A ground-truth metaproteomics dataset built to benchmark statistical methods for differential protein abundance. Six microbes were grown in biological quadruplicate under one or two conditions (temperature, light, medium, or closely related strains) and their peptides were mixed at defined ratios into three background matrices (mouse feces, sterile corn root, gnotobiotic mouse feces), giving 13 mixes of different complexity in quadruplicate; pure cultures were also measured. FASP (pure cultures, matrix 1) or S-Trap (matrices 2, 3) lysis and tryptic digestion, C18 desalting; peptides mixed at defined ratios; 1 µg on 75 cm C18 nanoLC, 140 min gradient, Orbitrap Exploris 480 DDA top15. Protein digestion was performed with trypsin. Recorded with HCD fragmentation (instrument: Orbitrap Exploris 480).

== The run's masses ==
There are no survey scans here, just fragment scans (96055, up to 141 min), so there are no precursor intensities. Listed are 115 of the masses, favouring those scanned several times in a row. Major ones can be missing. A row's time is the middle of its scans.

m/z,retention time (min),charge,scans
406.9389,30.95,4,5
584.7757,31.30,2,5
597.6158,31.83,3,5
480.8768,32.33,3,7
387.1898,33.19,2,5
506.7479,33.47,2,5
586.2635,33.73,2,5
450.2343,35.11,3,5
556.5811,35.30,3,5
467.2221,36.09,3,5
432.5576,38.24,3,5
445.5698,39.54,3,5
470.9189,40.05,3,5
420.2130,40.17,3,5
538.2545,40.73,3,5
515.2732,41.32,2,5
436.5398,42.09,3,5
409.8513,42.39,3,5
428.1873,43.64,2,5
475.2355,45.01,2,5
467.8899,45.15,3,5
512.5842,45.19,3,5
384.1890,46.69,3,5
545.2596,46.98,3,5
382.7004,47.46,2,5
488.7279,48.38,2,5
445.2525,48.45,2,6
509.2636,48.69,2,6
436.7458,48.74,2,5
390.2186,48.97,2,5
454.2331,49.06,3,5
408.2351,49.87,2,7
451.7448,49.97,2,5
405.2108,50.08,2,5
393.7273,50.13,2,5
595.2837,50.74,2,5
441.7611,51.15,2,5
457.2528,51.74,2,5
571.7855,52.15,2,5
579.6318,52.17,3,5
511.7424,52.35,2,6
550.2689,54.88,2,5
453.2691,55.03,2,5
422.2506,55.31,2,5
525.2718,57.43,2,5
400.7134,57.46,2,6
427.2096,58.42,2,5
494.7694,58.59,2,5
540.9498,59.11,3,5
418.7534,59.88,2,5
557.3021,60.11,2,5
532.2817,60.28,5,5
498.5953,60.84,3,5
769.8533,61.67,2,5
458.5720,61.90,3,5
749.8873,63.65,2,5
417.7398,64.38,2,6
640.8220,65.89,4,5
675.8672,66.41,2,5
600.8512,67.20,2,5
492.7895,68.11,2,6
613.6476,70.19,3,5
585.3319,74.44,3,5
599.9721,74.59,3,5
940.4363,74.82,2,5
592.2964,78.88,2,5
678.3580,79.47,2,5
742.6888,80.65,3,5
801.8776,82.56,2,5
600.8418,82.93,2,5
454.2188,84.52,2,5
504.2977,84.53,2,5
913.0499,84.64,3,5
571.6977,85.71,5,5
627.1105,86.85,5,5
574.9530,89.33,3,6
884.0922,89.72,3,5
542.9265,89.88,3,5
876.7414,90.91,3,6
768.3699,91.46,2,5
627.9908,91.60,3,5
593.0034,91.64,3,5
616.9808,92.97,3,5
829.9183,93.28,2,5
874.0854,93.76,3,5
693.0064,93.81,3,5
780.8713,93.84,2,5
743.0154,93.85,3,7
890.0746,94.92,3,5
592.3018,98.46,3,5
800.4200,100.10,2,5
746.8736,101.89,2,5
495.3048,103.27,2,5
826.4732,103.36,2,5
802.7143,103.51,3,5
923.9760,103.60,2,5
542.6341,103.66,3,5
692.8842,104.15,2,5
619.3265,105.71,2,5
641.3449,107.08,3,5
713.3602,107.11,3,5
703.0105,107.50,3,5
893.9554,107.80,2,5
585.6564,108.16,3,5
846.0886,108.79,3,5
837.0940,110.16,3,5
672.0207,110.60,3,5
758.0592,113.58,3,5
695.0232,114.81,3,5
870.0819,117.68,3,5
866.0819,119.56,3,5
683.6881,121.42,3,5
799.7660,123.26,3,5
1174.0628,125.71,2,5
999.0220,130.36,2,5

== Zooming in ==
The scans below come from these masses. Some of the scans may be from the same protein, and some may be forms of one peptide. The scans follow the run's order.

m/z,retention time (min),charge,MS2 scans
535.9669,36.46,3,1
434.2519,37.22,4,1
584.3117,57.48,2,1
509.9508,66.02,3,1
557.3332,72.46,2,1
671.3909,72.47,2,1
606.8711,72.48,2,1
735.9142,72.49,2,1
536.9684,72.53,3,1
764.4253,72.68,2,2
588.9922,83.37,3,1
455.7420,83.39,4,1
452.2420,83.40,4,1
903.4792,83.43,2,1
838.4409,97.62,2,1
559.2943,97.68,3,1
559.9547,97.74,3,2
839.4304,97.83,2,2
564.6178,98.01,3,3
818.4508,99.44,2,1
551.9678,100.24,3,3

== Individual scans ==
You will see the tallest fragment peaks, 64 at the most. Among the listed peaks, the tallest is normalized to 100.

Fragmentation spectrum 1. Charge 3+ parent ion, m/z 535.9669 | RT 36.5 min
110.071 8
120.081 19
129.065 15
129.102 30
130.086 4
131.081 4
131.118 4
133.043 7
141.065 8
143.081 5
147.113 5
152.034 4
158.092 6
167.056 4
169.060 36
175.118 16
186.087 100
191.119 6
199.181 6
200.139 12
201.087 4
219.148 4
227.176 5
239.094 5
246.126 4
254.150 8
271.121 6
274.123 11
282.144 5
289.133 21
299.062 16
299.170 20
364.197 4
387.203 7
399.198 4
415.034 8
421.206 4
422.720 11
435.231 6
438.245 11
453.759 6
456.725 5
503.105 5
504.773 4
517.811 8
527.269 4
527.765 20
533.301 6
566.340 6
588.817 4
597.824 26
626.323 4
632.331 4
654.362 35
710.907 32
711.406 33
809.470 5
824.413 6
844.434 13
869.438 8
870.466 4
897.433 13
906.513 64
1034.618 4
Assigned peaks:
147.11  y1 +K
438.25  y3 +PH[Carbamidomethyl]
566.34  y4 +K
809.47  y7 +GSV
906.51  y8 +P
453.76  y8²⁺
1034.62  y9 +K
517.81  y9²⁺
597.82  y10²⁺ +C[Carbamidomethyl]
654.36  y11²⁺ +L
710.91  y12²⁺ +I
186.09  b2 +GQ
299.17  b3 +I
129.10  y1-H2O
130.09  y1-NH3
588.82  y10-H2O²⁺
169.06  b2-NH3
282.14  b3-NH3
158.09  a2
199.18  internal IL-CO
227.18  internal IL
246.13  internal LC[Carbamidomethyl]-CO
274.12  internal LC[Carbamidomethyl]
289.13  internal C[Carbamidomethyl]K
387.20  internal ILC[Carbamidomethyl]
110.07  H immonium
133.04  C(cam) immonium
711.41  y12²⁺ M+1
Interpretation: GQILC[Carbamidomethyl]KPGSVKPH[Carbamidomethyl]K, probability 0.65 / GQILC[Carbamidomethyl]KPGSVK[Carbamidomethyl]PHK, probability 0.10
From: Elongation factor Tu (tuf1, Q1MIE3, Rhizobium johnstonii), if the peptide is right

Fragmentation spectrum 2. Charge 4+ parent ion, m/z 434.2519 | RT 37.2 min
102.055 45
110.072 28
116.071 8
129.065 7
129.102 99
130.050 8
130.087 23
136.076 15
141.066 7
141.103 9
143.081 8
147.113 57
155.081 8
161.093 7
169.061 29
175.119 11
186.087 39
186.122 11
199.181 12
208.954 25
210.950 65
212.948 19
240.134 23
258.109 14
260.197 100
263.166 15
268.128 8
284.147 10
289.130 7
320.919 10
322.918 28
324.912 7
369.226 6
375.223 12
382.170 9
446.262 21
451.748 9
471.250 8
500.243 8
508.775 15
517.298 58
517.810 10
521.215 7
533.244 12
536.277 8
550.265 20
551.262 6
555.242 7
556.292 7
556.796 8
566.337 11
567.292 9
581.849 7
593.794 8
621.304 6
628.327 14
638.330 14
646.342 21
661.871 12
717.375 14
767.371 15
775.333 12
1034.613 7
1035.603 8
Assigned peaks:
147.11  y1 +K
566.34  y4 +PH[Carbamidomethyl]K
1034.61  y9
517.81  y9²⁺
581.85  y10²⁺ +K
661.87  y11²⁺ +C[Carbamidomethyl]
186.09  b2 +GQ
471.25  b9²⁺
129.10  y1-H2O
130.09  y1-NH3
169.06  b2-NH3
110.07  H immonium
Interpretation: GQILC[Carbamidomethyl]KPGSVKPH[Carbamidomethyl]KK, probability 0.35 / GQILC[Carbamidomethyl]KPGSVKPHK[Carbamidomethyl]K, probability 0.35
From: Elongation factor Tu (tuf1, Q1MIE3, Rhizobium johnstonii), if the peptide is right

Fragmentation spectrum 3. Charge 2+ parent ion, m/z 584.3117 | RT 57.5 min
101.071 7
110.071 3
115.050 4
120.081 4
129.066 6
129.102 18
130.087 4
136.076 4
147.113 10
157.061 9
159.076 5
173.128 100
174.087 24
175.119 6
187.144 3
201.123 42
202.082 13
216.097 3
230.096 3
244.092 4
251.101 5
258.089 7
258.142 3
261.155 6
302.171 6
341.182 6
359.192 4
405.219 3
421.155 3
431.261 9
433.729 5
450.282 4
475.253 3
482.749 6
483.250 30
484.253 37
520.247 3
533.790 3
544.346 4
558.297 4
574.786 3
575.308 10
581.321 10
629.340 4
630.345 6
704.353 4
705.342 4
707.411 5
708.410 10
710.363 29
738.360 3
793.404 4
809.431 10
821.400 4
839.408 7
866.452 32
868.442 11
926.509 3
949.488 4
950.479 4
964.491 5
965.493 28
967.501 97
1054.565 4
Assigned peaks:
147.11  y1 +K
450.28  y3 +FR
581.32  y4 +M
710.36  y5 +E
809.43  y6 +V
405.22  y6²⁺
866.45  y7 +G
433.73  y7²⁺
967.50  y8 +T
484.25  y8²⁺
533.79  y9²⁺ +V
201.12  b2 +TV
302.17  b3 +T
359.19  b4 +G
129.10  y1-H2O
130.09  y1-NH3
949.49  y8-H2O
950.48  y8-NH3
475.25  y8-H2O²⁺
341.18  b4-H2O
173.13  a2
575.31  precursor-H2O²⁺
159.08  internal TG
258.14  internal VTG
120.08  F immonium
Interpretation: TVTGVEMFRK, probability 0.99
From: Elongation factor Tu (tuf1, Q1MIE3, Rhizobium johnstonii)

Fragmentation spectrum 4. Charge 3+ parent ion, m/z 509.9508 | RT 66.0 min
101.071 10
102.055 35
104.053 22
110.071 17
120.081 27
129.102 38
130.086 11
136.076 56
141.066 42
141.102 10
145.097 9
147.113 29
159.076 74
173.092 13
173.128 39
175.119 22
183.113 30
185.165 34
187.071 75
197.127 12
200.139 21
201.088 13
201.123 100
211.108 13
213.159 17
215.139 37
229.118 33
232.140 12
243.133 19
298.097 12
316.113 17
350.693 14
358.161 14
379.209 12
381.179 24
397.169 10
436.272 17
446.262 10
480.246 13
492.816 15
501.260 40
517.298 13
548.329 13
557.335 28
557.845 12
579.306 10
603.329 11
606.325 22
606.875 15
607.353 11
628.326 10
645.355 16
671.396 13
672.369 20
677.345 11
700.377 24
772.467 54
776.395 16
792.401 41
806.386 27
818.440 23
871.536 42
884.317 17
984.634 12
Assigned peaks:
147.11  y1 +K
446.26  y4 +PTT
772.47  y7 +GIR
871.54  y8 +V
436.27  y8²⁺
984.63  y9 +I
492.82  y9²⁺
557.34  y10²⁺ +E
606.88  y11²⁺ +V
671.40  y12²⁺ +E
187.07  b2 +GE
316.11  b3 +E
129.10  y1-H2O
130.09  y1-NH3
548.33  y10-H2O²⁺
397.17  b4-H2O
159.08  a2
358.16  internal EEV
102.06  E immonium
Interpretation: GEEVEIVGIRPTTK, probability 0.99
From: Elongation factor Tu (tuf1, Q1MIE3, Rhizobium johnstonii)

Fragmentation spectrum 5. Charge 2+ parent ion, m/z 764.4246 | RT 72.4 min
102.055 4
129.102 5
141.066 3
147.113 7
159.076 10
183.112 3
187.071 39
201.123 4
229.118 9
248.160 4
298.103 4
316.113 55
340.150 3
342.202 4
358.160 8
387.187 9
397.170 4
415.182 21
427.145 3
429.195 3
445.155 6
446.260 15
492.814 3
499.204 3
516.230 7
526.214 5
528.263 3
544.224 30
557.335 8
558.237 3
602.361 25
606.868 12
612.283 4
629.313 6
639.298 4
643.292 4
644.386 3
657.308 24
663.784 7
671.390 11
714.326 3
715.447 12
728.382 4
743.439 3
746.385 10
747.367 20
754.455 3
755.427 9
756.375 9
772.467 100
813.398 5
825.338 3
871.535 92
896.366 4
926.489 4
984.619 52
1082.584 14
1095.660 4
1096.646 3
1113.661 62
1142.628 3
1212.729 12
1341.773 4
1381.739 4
The same neutral mass as scan 4, in a different charge state, but 6 min later. Recurring here: that scan's y4, y7, y8, y9, y9²⁺, y10²⁺, y11²⁺ and y12²⁺.
Assigned peaks:
147.11  y1 +K
248.16  y2 +T
446.26  y4 +PT
602.36  y5 +R
715.45  y6 +I
772.47  y7 +G
871.54  y8 +V
984.62  y9 +I
492.81  y9²⁺
1113.66  y10 +E
557.34  y10²⁺
1212.73  y11 +V
606.87  y11²⁺
1341.77  y12 +E
671.39  y12²⁺
187.07  b2 +GE
316.11  b3 +E
415.18  b4 +V
544.22  b5 +E
657.31  b6 +I
756.38  b7 +V
813.40  b8 +G
926.49  b9 +I
1082.58  b10 +R
1381.74  b13 +PTT
129.10  y1-H2O
754.46  y7-H2O
1095.66  y10-H2O
298.10  b3-H2O
397.17  b4-H2O
526.21  b5-H2O
639.30  b6-H2O
159.08  a2
387.19  a4
516.23  a5
629.31  a6
728.38  a7
201.12  internal EV-CO
229.12  internal EV
340.15  internal EEV-H2O
342.20  internal VEI
358.16  internal EEV
102.06  E immonium
Interpretation: GEEVEIVGIRPTTK, probability 0.99
From: Elongation factor Tu (tuf1, Q1MIE3, Rhizobium johnstonii)

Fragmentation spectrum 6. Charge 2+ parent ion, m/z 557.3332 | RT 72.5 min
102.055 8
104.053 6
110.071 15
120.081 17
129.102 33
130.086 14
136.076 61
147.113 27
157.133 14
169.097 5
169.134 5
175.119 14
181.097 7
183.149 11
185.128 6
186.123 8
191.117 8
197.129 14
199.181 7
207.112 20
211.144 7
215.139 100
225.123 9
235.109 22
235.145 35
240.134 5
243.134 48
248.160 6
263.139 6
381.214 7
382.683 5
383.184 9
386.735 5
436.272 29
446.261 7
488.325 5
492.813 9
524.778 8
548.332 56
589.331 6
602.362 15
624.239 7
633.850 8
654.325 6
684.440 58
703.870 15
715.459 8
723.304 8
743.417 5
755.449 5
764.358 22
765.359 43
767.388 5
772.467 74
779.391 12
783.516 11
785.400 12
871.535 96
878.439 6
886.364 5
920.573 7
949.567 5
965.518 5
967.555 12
Compared with scan 4, the neutral mass is about 414.18 Da lighter. The peaks in common include that scan's y1, y4, y7, y8, y8²⁺ and y9²⁺.
Assigned peaks:
147.11  y1 +K
248.16  y2 +T
446.26  y4 +PT
602.36  y5 +R
772.47  y7 +GI
386.74  y7²⁺
871.54  y8 +V
436.27  y8²⁺
492.81  y9²⁺ +I
243.13  b2 +EI
967.56  b9
129.10  y1-H2O
130.09  y1-NH3
225.12  b2-H2O
381.21  b4-H2O
102.06  a1
215.14  a2
548.33  precursor-H2O²⁺
Interpretation: EIVGIRPTTK, probability 0.99
From: Elongation factor Tu (tuf1, Q1MIE3, Rhizobium johnstonii)

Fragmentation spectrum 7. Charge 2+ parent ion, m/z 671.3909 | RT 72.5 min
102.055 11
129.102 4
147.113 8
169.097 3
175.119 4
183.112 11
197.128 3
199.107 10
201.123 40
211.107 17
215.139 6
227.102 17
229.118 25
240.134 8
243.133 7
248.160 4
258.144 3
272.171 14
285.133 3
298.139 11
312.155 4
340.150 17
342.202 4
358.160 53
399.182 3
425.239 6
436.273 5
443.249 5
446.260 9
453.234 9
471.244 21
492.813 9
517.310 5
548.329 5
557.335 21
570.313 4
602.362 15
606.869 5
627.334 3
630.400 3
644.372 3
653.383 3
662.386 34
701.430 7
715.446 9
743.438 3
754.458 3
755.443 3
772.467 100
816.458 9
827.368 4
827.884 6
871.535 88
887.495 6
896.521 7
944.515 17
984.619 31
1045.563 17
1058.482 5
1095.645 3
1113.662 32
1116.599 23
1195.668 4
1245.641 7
Against scan 4, this peptide measures about 186.06 Da lighter. Recurring here: scan 4's y4, y7, y8, y8²⁺, y9, y9²⁺, y10²⁺ and y11²⁺.
Assigned peaks:
147.11  y1 +K
248.16  y2 +T
446.26  y4 +PT
602.36  y5 +R
715.45  y6 +I
772.47  y7 +G
871.54  y8 +V
436.27  y8²⁺
984.62  y9 +I
492.81  y9²⁺
1113.66  y10 +E
557.34  y10²⁺
606.87  y11²⁺ +V
229.12  b2 +EV
358.16  b3 +E
471.24  b4 +I
570.31  b5 +V
627.33  b6 +G
896.52  b8 +IR
1195.67  b11 +PTT
129.10  y1-H2O
754.46  y7-H2O
755.44  y7-NH3
1095.65  y10-H2O
548.33  y10-H2O²⁺
211.11  b2-H2O
340.15  b3-H2O
453.23  b4-H2O
102.06  a1
201.12  a2
443.25  a4
662.39  precursor-H2O²⁺
199.11  internal PT
215.14  internal EI-CO
243.13  internal EI
342.20  internal VEI
Interpretation: EVEIVGIRPTTK, probability 0.99
From: Elongation factor Tu (tuf1, Q1MIE3, Rhizobium johnstonii)

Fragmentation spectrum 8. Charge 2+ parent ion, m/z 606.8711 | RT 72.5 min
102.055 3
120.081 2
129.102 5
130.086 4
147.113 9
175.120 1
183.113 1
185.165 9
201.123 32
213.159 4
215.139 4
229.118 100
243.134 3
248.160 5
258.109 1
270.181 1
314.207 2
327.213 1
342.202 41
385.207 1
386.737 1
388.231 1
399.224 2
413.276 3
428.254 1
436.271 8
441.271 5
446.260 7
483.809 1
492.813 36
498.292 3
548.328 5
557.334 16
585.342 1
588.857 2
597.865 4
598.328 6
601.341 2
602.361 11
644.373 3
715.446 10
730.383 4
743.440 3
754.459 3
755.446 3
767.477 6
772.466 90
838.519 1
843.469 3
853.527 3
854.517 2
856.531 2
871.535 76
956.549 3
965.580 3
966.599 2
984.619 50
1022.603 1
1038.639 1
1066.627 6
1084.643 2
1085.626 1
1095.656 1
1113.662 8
Relative to scan 6, the neutral mass is about 99.08 Da heavier. Recurring here: scan 6's y2, y4, y5, y7, y7²⁺, y8, y8²⁺ and y9²⁺. Moved by the same mass: scan 6's b2 to 342.20 (b3 here), b9 to 1066.63 (b10 here).
Assigned peaks:
147.11  y1 +K
248.16  y2 +T
446.26  y4 +PT
602.36  y5 +R
715.45  y6 +I
772.47  y7 +G
386.74  y7²⁺
871.54  y8 +V
436.27  y8²⁺
984.62  y9 +I
492.81  y9²⁺
1113.66  y10 +E
557.33  y10²⁺
229.12  b2 +VE
342.20  b3 +I
441.27  b4 +V
498.29  b5 +G
767.48  b7 +IR
965.58  b9 +PT
1066.63  b10 +T
129.10  y1-H2O
130.09  y1-NH3
428.25  y4-H2O
754.46  y7-H2O
755.45  y7-NH3
853.53  y8-H2O
483.81  y9-H2O²⁺
1095.66  y10-H2O
548.33  y10-H2O²⁺
201.12  a2
314.21  a3
413.28  a4
597.87  precursor-H2O²⁺
185.17  internal IV-CO
213.16  internal IV
215.14  internal EI-CO
243.13  internal EI
270.18  internal IVG
327.21  internal GIR
399.22  internal EIVG
102.06  E immonium
Interpretation: VEIVGIRPTTK, probability 0.99
From: Elongation factor Tu (tuf1, Q1MIE3, Rhizobium johnstonii)

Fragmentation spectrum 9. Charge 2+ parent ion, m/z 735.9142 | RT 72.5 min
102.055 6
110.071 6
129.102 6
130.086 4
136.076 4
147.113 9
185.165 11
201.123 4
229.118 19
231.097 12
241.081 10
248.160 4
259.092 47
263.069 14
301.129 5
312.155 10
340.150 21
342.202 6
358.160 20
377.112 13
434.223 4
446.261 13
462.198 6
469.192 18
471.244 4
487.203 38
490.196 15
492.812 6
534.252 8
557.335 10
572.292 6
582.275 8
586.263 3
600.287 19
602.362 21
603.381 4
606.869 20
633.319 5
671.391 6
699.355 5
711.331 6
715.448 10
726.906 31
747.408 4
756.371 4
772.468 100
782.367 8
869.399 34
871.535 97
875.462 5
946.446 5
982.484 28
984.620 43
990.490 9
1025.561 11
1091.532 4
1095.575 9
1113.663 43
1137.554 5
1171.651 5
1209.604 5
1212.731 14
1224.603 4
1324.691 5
Compared with scan 4, this peptide measures about 57.02 Da lighter. Shared peaks include that scan's y4, y7, y8, y9, y9²⁺, y10²⁺, y11²⁺ and y12²⁺. Shifted by that mass: that scan's b3 to 259.09 (b2 here).
Assigned peaks:
147.11  y1 +K
248.16  y2 +T
446.26  y4 +PT
602.36  y5 +R
715.45  y6 +I
772.47  y7 +G
871.54  y8 +V
984.62  y9 +I
492.81  y9²⁺
1113.66  y10 +E
557.34  y10²⁺
1212.73  y11 +V
606.87  y11²⁺
671.39  y12²⁺ +E
259.09  b2 +EE
358.16  b3 +V
487.20  b4 +E
600.29  b5 +I
699.36  b6 +V
756.37  b7 +G
1025.56  b9 +IR
129.10  y1-H2O
130.09  y1-NH3
241.08  b2-H2O
340.15  b3-H2O
469.19  b4-H2O
582.28  b5-H2O
102.06  a1
231.10  a2
572.29  a5
726.91  precursor-H2O²⁺
201.12  internal EV-CO
229.12  internal EV
342.20  internal VEI
471.24  internal EVEI
Interpretation: EEVEIVGIRPTTK, probability 0.99
From: Elongation factor Tu (tuf1, Q1MIE3, Rhizobium johnstonii)

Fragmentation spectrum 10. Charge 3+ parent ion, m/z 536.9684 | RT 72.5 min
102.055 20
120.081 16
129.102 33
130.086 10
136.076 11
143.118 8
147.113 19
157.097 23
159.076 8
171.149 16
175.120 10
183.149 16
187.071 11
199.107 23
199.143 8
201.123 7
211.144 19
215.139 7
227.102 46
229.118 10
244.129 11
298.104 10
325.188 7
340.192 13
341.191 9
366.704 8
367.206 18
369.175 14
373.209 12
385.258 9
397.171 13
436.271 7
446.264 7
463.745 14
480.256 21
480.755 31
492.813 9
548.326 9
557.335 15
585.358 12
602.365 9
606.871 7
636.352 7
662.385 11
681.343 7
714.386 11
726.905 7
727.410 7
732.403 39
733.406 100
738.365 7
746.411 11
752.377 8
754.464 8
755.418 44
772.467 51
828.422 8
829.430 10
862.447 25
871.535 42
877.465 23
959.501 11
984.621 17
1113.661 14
Against scan 5, this peptide measures about 81.05 Da heavier. Shared peaks include that scan's y5, y7, y8, y9, y9²⁺, y10, y10²⁺ and y11²⁺. Shifted by that mass: that scan's b3 to 397.17 (b4 here), b6 to 738.37 (b7 here).
Assigned peaks:
147.11  y1 +K
446.26  y4 +PTT
602.37  y5 +R
772.47  y7 +GI
871.54  y8 +V
436.27  y8²⁺
984.62  y9 +I
492.81  y9²⁺
1113.66  y10 +E
557.34  y10²⁺
606.87  y11²⁺ +V
662.39  y12²⁺ +E[Dehydrated]
726.91  y13²⁺ +E
755.42  y14²⁺ +G
157.10  b2 +VG
397.17  b4 +EE[Dehydrated]
738.37  b7 +VEI
130.09  y1-NH3
754.46  y7-H2O
548.33  y10-H2O²⁺
746.41  y14-H2O²⁺
129.10  a2
369.18  a4
298.10  internal GEE[Dehydrated]
102.06  E immonium
727.41  y13²⁺ M+1
Interpretation: VGEE[Dehydrated]VEIVGIRPTTK, probability 0.80 / VGE[Dehydrated]EVEIVGIRPTTK, probability 0.05
From: Elongation factor Tu (tuf1, Q1MIE3, Rhizobium johnstonii)

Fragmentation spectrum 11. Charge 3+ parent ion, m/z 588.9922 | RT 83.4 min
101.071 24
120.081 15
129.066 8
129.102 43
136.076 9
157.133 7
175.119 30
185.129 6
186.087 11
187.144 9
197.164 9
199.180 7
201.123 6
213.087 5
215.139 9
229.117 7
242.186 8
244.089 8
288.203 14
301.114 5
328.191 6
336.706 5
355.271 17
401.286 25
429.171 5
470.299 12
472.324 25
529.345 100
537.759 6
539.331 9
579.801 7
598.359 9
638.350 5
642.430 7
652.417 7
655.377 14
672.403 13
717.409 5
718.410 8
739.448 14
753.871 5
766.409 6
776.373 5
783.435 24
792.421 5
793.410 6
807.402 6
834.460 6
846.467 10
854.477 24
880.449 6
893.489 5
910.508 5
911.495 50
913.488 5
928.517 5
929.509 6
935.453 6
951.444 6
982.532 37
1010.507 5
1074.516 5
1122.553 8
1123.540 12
Assigned peaks:
175.12  y1 +R
288.20  y2 +I
401.29  y3 +L
472.32  y4 +A
529.35  y5 +G
642.43  y6 +I
739.45  y7 +N[Ammonia-loss]
982.53  y10 +AGD
242.19  b2 +KL
355.27  b3 +L
470.30  b4 +D
598.36  b5 +Q
655.38  b6 +G
328.19  b6²⁺
783.44  b7 +Q
854.48  b8 +A
911.50  b9 +G
1123.54  b11 +DN[Ammonia-loss]
638.35  b6-NH3
766.41  b7-NH3
893.49  b9-H2O
129.07  internal AG
157.13  internal AL-CO
185.13  internal AL
186.09  internal QG
201.12  internal LD-CO
229.12  internal LD
301.11  internal DQG
429.17  internal DQGQ
101.07  Q immonium
Interpretation: KLLDQGQAGDN[Ammonia-loss]IGALIR, probability 0.75
From: Elongation factor Tu (tuf1, Q1MIE3, Rhizobium johnstonii), if the peptide is right

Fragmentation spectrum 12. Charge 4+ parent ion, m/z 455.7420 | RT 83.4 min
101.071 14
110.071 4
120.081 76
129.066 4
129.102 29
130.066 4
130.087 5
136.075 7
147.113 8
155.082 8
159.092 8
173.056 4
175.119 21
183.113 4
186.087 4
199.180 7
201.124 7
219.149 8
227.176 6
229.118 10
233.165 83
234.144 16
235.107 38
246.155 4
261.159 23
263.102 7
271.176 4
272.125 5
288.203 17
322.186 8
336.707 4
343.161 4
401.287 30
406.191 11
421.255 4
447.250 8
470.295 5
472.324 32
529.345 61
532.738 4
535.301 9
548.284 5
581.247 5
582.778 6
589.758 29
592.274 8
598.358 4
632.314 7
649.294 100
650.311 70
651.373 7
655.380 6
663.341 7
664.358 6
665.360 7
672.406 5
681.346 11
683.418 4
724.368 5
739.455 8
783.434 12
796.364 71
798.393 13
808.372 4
Assigned peaks:
175.12  y1 +R
288.20  y2 +I
401.29  y3 +L
472.32  y4 +A
529.35  y5 +G
470.30  b4
598.36  b5 +Q
655.38  b6 +G
783.43  b7 +Q
532.74  b10²⁺ +AGD[Cation:K]
589.76  b11²⁺ +N
271.18  y2-NH3
447.25  b9-H2O²⁺
581.25  b11-NH3²⁺
101.07  Q immonium
Interpretation: KLLDQGQAGDNIGALIR with a potassium ion in place of a proton (+37.956 Da) (unlocalised), probability 0.90
From: Elongation factor Tu (tuf1, Q1MIE3, Rhizobium johnstonii)

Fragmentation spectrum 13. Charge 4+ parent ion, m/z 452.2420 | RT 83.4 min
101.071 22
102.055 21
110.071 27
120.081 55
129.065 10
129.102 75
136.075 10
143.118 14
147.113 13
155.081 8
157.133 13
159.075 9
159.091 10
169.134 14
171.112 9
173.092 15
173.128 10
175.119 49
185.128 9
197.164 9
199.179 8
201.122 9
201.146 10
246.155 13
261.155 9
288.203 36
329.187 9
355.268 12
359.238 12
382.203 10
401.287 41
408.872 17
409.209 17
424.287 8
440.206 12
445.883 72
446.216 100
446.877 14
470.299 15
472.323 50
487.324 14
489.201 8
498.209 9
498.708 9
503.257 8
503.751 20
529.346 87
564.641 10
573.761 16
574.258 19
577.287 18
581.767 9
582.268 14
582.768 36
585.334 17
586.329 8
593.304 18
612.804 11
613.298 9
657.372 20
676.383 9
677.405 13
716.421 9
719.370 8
Against scan 12, the neutral mass is about 14.00 Da lighter. The peaks in common include scan 12's b4, y1, y2, y3, y4 and y5. Moved by the same mass, divided by the ion's charge: that scan's b11²⁺ to 582.77.
Assigned peaks:
175.12  y1 +R
288.20  y2 +I
401.29  y3 +L
201.15  y3²⁺
472.32  y4 +A
529.35  y5 +G
355.27  b3 +KLL
470.30  b4 +D
582.77  b11²⁺
503.26  y10-H2O²⁺
503.75  y10-NH3²⁺
169.13  b3-H2O²⁺
573.76  b11-H2O²⁺
101.07  Q immonium
574.26  b11-H2O²⁺ M+1
Interpretation: KLLDQGQAGDNIGALIR, carrying an aluminium ion in place of three protons (+23.958 Da) at an undetermined site, probability 0.90
From: Elongation factor Tu (tuf1, Q1MIE3, Rhizobium johnstonii)

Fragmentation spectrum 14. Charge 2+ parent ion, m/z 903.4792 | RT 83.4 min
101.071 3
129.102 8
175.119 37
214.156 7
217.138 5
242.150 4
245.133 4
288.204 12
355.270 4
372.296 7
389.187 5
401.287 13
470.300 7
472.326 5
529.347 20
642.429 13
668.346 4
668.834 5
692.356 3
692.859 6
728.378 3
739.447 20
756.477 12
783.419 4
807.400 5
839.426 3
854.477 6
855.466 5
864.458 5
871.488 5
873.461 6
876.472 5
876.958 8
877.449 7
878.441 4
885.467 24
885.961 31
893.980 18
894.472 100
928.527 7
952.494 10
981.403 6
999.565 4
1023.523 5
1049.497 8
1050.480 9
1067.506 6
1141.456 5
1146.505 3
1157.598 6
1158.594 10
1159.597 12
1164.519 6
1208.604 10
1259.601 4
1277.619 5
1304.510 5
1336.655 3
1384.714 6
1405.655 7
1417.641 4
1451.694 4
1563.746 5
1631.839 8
The same neutral mass and time as scan 13, whose b3, b4, y2, y3, y4 and y5 are here too. So this is probably the same peptide, although on its own this scan gives no match.
Assigned peaks: nothing assigned
Interpretation: no confident match

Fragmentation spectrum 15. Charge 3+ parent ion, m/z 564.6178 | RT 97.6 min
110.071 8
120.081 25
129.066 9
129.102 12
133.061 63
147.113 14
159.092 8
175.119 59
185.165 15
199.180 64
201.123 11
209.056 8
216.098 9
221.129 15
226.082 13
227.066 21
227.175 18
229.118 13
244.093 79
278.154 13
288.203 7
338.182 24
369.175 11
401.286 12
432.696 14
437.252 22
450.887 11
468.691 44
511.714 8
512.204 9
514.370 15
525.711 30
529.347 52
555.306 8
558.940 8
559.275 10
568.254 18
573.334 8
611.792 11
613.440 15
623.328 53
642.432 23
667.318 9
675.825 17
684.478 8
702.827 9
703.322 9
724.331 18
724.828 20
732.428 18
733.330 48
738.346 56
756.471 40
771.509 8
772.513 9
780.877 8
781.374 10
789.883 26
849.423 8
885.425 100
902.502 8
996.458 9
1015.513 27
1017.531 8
Relative to scan 13, the neutral mass is about 114.11 Da lighter. Recurring here: scan 13's y1, y2, y3 and y5.
Assigned peaks:
175.12  y1 +R
288.20  y2 +I
401.29  y3 +L
529.35  y5 +GA
642.43  y6 +I
756.47  y7 +N
611.79  y12²⁺
675.83  y13²⁺ +Q
450.89  y13³⁺
733.33  y14²⁺ +D
789.88  y15²⁺ +L
227.18  b2 +LL
667.32  y13-NH3²⁺
724.33  y14-H2O²⁺
724.83  y14-NH3²⁺
780.88  y15-H2O²⁺
781.37  y15-NH3²⁺
199.18  a2
558.94  precursor-NH3³⁺
559.28  precursor-NH3³⁺ M+1
Interpretation: LLDQGQAGDNIGALIR with a calcium ion in place of two protons (+37.947 Da) (unlocalised), probability 0.90
From: Elongation factor Tu (tuf1, Q1MIE3, Rhizobium johnstonii)

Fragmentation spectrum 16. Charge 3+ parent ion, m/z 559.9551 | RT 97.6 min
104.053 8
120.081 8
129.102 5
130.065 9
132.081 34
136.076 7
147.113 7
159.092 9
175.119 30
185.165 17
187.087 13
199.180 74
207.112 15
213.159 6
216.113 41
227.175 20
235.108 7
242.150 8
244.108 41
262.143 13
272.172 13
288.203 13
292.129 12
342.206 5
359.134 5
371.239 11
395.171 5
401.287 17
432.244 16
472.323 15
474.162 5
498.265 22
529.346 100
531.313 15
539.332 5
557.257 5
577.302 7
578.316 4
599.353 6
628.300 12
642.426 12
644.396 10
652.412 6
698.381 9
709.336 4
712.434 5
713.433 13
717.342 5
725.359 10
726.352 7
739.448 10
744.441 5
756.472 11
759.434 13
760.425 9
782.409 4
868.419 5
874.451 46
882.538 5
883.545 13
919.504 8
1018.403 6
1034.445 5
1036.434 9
Against scan 13, this peptide measures about 128.10 Da lighter. Shared peaks include that scan's y1, y2, y3, y4 and y5. Moved by the same mass: scan 13's b3 to 227.18 (b2 here), b4 to 342.21 (b3 here).
Assigned peaks:
175.12  y1 +R
288.20  y2 +I
401.29  y3 +L
472.32  y4 +A
529.35  y5 +G
642.43  y6 +I
756.47  y7 +N
726.35  y14²⁺
227.18  b2 +LL
342.21  b3 +D
1036.43  b10
739.45  y7-NH3
717.34  y14-H2O²⁺
1018.40  b10-H2O
199.18  a2
242.15  internal IGA
Interpretation: LLDQGQAGDNIGALIR and an aluminium ion in place of three protons (+23.958 Da), position not fixed by the fragments, probability 0.90
From: Elongation factor Tu (tuf1, Q1MIE3, Rhizobium johnstonii)

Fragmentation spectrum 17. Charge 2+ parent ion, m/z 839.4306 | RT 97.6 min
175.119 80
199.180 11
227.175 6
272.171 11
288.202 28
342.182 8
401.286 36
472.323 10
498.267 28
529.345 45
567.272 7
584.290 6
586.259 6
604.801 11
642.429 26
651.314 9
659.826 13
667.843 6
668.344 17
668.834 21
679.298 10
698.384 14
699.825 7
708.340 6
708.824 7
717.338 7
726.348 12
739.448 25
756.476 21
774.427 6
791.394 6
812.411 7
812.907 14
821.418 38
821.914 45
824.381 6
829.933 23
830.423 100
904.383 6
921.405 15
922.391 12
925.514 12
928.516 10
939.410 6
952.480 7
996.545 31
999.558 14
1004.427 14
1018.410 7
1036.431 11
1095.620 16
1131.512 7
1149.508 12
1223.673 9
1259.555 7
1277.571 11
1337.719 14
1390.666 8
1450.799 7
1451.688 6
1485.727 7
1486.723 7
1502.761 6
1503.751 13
Assigned peaks: nothing assigned
Interpretation: no reliable match

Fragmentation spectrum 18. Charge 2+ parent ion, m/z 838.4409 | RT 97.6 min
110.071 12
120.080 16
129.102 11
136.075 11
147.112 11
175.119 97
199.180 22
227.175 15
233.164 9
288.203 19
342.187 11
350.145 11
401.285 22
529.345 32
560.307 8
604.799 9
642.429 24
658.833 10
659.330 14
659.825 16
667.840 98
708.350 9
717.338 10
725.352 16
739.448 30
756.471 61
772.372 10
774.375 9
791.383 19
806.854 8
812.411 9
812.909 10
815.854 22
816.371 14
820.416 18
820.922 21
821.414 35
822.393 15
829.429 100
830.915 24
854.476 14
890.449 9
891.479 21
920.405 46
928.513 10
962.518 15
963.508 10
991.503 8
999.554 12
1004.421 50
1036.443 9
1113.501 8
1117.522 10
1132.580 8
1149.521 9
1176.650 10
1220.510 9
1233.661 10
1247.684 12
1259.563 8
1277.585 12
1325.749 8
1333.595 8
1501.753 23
Relative to scan 16, the neutral mass is about 1.98 Da lighter. Shared peaks include scan 16's b2, y1, y2, y3, y5, y6 and y7. Shifted by that mass, divided by the ion's charge: scan 16's y14²⁺ to 725.35.
Assigned peaks:
175.12  y1 +R
288.20  y2 +I
401.29  y3 +L
529.35  y5 +GA
642.43  y6 +I
756.47  y7 +N
928.51  y9 +GD
999.55  y10 +A
725.35  y14²⁺
227.18  b2 +LL
920.41  b9
1501.75  b15
739.45  y7-NH3
854.48  y8-NH3
199.18  a2
829.43  precursor-H2O²⁺
Interpretation: LLDQGQAGDNIGALIR plus a sodium ion in place of a proton (+21.982 Da), site not determined, probability 0.90
From: Elongation factor Tu (tuf1, Q1MIE3, Rhizobium johnstonii)

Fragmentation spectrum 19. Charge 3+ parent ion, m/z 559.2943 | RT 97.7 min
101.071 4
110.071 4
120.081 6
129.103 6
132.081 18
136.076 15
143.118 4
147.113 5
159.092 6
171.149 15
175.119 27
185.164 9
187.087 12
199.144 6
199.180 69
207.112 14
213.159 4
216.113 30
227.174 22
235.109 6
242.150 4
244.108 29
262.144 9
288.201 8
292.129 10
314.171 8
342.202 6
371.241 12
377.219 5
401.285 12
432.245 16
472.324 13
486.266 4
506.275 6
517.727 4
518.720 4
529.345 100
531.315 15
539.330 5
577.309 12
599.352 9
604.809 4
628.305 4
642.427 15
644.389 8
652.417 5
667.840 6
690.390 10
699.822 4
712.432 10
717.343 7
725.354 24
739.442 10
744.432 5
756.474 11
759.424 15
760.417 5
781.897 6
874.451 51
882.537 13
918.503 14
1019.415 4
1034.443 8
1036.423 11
Same neutral mass as scan 18, at another charge and at about the same time. A modification may sit on another residue here, which would move the fragments between the two sites. Shared peaks include scan 18's b2, y1, y2, y3, y5, y6, y7 and y14²⁺.
Assigned peaks:
175.12  y1 +R
288.20  y2 +I
401.29  y3 +L
472.32  y4 +A
529.35  y5 +G
642.43  y6 +I
756.47  y7 +N
667.84  y13²⁺
725.35  y14²⁺ +D
781.90  y15²⁺ +L
227.17  b2 +LL
342.20  b3 +D
1034.44  b10
739.44  y7-NH3
199.18  a2
242.15  internal IGA
101.07  Q immonium
Interpretation: LLDQGQAGDNIGALIR and a sodium ion in place of a proton (+21.982 Da), position not fixed by the fragments, probability 0.90
From: Elongation factor Tu (tuf1, Q1MIE3, Rhizobium johnstonii)

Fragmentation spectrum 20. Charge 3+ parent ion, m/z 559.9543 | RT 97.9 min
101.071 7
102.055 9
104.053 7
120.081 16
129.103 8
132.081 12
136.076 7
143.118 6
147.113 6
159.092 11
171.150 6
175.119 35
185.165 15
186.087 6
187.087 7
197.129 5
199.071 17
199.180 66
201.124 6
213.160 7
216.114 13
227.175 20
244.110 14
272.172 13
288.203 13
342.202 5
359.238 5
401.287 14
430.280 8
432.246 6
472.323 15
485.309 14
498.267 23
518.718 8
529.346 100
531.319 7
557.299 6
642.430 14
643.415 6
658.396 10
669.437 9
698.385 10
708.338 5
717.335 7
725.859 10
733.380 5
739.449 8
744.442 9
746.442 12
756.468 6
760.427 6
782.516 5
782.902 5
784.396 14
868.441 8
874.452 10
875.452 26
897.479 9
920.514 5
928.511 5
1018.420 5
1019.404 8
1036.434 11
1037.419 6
Same precursor as scan 16 and at about the same time. Recurring here: scan 16's b10, y1, y2, y3, y4, y5, y6 and y7.
Assigned peaks:
175.12  y1 +R
288.20  y2 +I
401.29  y3 +L
472.32  y4 +A
529.35  y5 +G
642.43  y6 +I
756.47  y7 +N
227.18  b2 +LL
342.20  b3 +D
1036.43  b10
739.45  y7-NH3
717.34  y14-H2O²⁺
1018.42  b10-H2O
1019.40  b10-NH3
199.18  a2
186.09  internal QG
101.07  Q immonium
Interpretation: LLDQGQAGDNIGALIR + an aluminium ion in place of three protons (+23.958 Da) (site open), probability 0.90
From: Elongation factor Tu (tuf1, Q1MIE3, Rhizobium johnstonii)

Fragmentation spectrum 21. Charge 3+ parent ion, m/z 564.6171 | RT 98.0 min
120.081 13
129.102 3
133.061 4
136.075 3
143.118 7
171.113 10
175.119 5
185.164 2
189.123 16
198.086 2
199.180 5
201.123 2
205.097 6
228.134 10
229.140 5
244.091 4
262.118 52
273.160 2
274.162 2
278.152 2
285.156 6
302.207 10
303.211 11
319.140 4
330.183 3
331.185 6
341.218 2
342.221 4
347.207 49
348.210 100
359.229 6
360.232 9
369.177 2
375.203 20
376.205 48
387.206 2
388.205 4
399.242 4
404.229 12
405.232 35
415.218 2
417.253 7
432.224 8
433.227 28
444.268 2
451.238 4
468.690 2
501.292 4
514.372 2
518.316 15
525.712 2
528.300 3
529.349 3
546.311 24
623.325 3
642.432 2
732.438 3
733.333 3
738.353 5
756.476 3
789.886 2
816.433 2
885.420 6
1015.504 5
Assigned peaks:
175.12  y1 +R
529.35  y5
642.43  y6 +I
756.48  y7 +N
733.33  y14²⁺
789.89  y15²⁺ +L
199.18  a2
Interpretation: LLDQGQAGDNIGALIR with a calcium ion in place of two protons (+37.947 Da); the site is not settled, probability 0.40
From: Elongation factor Tu (tuf1, Q1MIE3, Rhizobium johnstonii), if the peptide is right

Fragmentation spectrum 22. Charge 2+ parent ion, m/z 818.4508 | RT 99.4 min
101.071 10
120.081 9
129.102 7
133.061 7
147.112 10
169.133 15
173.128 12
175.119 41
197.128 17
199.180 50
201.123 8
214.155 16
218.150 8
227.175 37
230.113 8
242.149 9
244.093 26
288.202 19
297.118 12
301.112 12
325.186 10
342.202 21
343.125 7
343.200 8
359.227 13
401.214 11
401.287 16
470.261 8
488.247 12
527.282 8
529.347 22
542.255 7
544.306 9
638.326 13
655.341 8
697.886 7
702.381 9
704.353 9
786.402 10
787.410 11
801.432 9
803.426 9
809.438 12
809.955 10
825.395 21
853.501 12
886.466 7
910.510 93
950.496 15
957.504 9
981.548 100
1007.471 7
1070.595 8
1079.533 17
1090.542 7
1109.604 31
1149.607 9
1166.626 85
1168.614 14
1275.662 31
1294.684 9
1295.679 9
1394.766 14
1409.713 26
Compared with scan 19, the neutral mass is about 39.97 Da lighter. The peaks in common include scan 19's b2, b3, y1, y2, y3 and y5.
Assigned peaks:
175.12  y1 +R
288.20  y2 +I
401.29  y3 +L
529.35  y5 +GA
910.51  y9
981.55  y10 +A
1109.60  y11 +Q
1166.63  y12 +G
1294.68  y13 +Q
1409.71  y14 +D
227.18  b2 +LL
342.20  b3 +D
470.26  b4 +Q
527.28  b5 +G
655.34  b6 +Q
1149.61  y12-NH3
199.18  a2
809.44  precursor-H2O²⁺
242.15  internal IGA
244.09  internal DQ
301.11  internal DQG
101.07  Q immonium
1295.68  y13 M+1
Interpretation: LLDQGQAGD[Dehydrated]NIGALIR, probability 0.85
From: Elongation factor Tu (tuf1, Q1MIE3, Rhizobium johnstonii)

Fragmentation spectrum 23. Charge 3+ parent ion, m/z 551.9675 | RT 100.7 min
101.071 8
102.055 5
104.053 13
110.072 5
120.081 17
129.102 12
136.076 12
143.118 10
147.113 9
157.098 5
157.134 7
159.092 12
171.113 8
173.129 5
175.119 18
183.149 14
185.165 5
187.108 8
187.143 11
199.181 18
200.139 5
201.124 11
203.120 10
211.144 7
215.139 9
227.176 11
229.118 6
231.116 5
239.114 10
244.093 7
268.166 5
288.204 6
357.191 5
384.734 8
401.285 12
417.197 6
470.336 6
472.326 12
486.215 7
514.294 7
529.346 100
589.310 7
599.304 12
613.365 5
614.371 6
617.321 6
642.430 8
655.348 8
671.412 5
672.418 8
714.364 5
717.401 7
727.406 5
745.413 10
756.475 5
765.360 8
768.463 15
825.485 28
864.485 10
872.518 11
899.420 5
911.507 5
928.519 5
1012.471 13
Relative to scan 22, the neutral mass is about 17.99 Da heavier. Recurring here: that scan's b2, b6, y1, y2, y3 and y5. Moved by the same mass: that scan's y9 to 928.52.
Assigned peaks:
175.12  y1 +R
288.20  y2 +I
401.29  y3 +L
472.33  y4 +A
529.35  y5 +G
642.43  y6 +I
756.48  y7 +N
928.52  y9 +GD
714.36  y14²⁺
227.18  b2 +LL
655.35  b6
1012.47  b10
911.51  y9-NH3
199.18  a2
244.09  internal AGD
101.07  Q immonium
Interpretation: LLDQGQAGDNIGALIR, probability 0.99
From: Elongation factor Tu (tuf1, Q1MIE3, Rhizobium johnstonii)
Likely also present: ITSDISPIGPSNPLLK (3+), giving y1 147.11, b2 215.14, b4 417.20, y4 470.34, y6 671.41, y7 768.46, y8 825.49

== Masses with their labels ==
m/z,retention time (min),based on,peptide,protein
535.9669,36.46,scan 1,GQILC[Carbamidomethyl]KPGSVKPH[Carbamidomethyl]K (uncertain),"tuf1, if the peptide is right"
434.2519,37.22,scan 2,GQILC[Carbamidomethyl]KPGSVKPH[Carbamidomethyl]KK (only a guess),"tuf1, if the peptide is right"
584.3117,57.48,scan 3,TVTGVEMFRK,tuf1
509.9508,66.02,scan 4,GEEVEIVGIRPTTK,tuf1
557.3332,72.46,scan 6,EIVGIRPTTK,tuf1
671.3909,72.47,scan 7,EVEIVGIRPTTK,tuf1
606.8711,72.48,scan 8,VEIVGIRPTTK,tuf1
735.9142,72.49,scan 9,EEVEIVGIRPTTK,tuf1
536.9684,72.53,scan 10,VGEE[Dehydrated]VEIVGIRPTTK (site uncertain),tuf1
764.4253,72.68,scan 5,GEEVEIVGIRPTTK,tuf1
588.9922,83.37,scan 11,KLLDQGQAGDN[Ammonia-loss]IGALIR (uncertain),"tuf1, if the peptide is right"
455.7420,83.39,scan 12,"KLLDQGQAGDNIGALIR and a potassium ion in place of a proton (+37.956 Da), position not fixed by the fragments",tuf1
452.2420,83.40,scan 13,KLLDQGQAGDNIGALIR with an aluminium ion in place of three protons (+23.958 Da) (unlocalised),tuf1
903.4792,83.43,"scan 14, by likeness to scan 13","KLLDQGQAGDNIGALIR, carrying an aluminium ion in place of three protons (+23.958 Da) at an undetermined site",tuf1
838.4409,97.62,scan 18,"LLDQGQAGDNIGALIR, carrying a sodium ion in place of a proton (+21.982 Da) at an undetermined site",tuf1
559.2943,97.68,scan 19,LLDQGQAGDNIGALIR + a sodium ion in place of a proton (+21.982 Da) (site open),tuf1
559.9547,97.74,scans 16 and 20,LLDQGQAGDNIGALIR with an aluminium ion in place of three protons (+23.958 Da); the site is not settled,tuf1
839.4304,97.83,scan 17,no label,-
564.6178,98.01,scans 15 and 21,"LLDQGQAGDNIGALIR plus a calcium ion in place of two protons (+37.947 Da), site not determined",tuf1
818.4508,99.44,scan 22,LLDQGQAGD[Dehydrated]NIGALIR,tuf1
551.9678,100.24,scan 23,LLDQGQAGDNIGALIR,tuf1

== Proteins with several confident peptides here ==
- Scans 3, 4, 5, 6, 7, 8, 9, 10, 12, 13, 15, 16, 18, 19, 20, 22 and 23: 9 peptides of Elongation factor Tu (tuf1, Q1MIE3, Rhizobium johnstonii). These scans cover residues 236-250 and 252-277 of its 391 residues. Scans 1, 2, 11 and 21 may belong here too.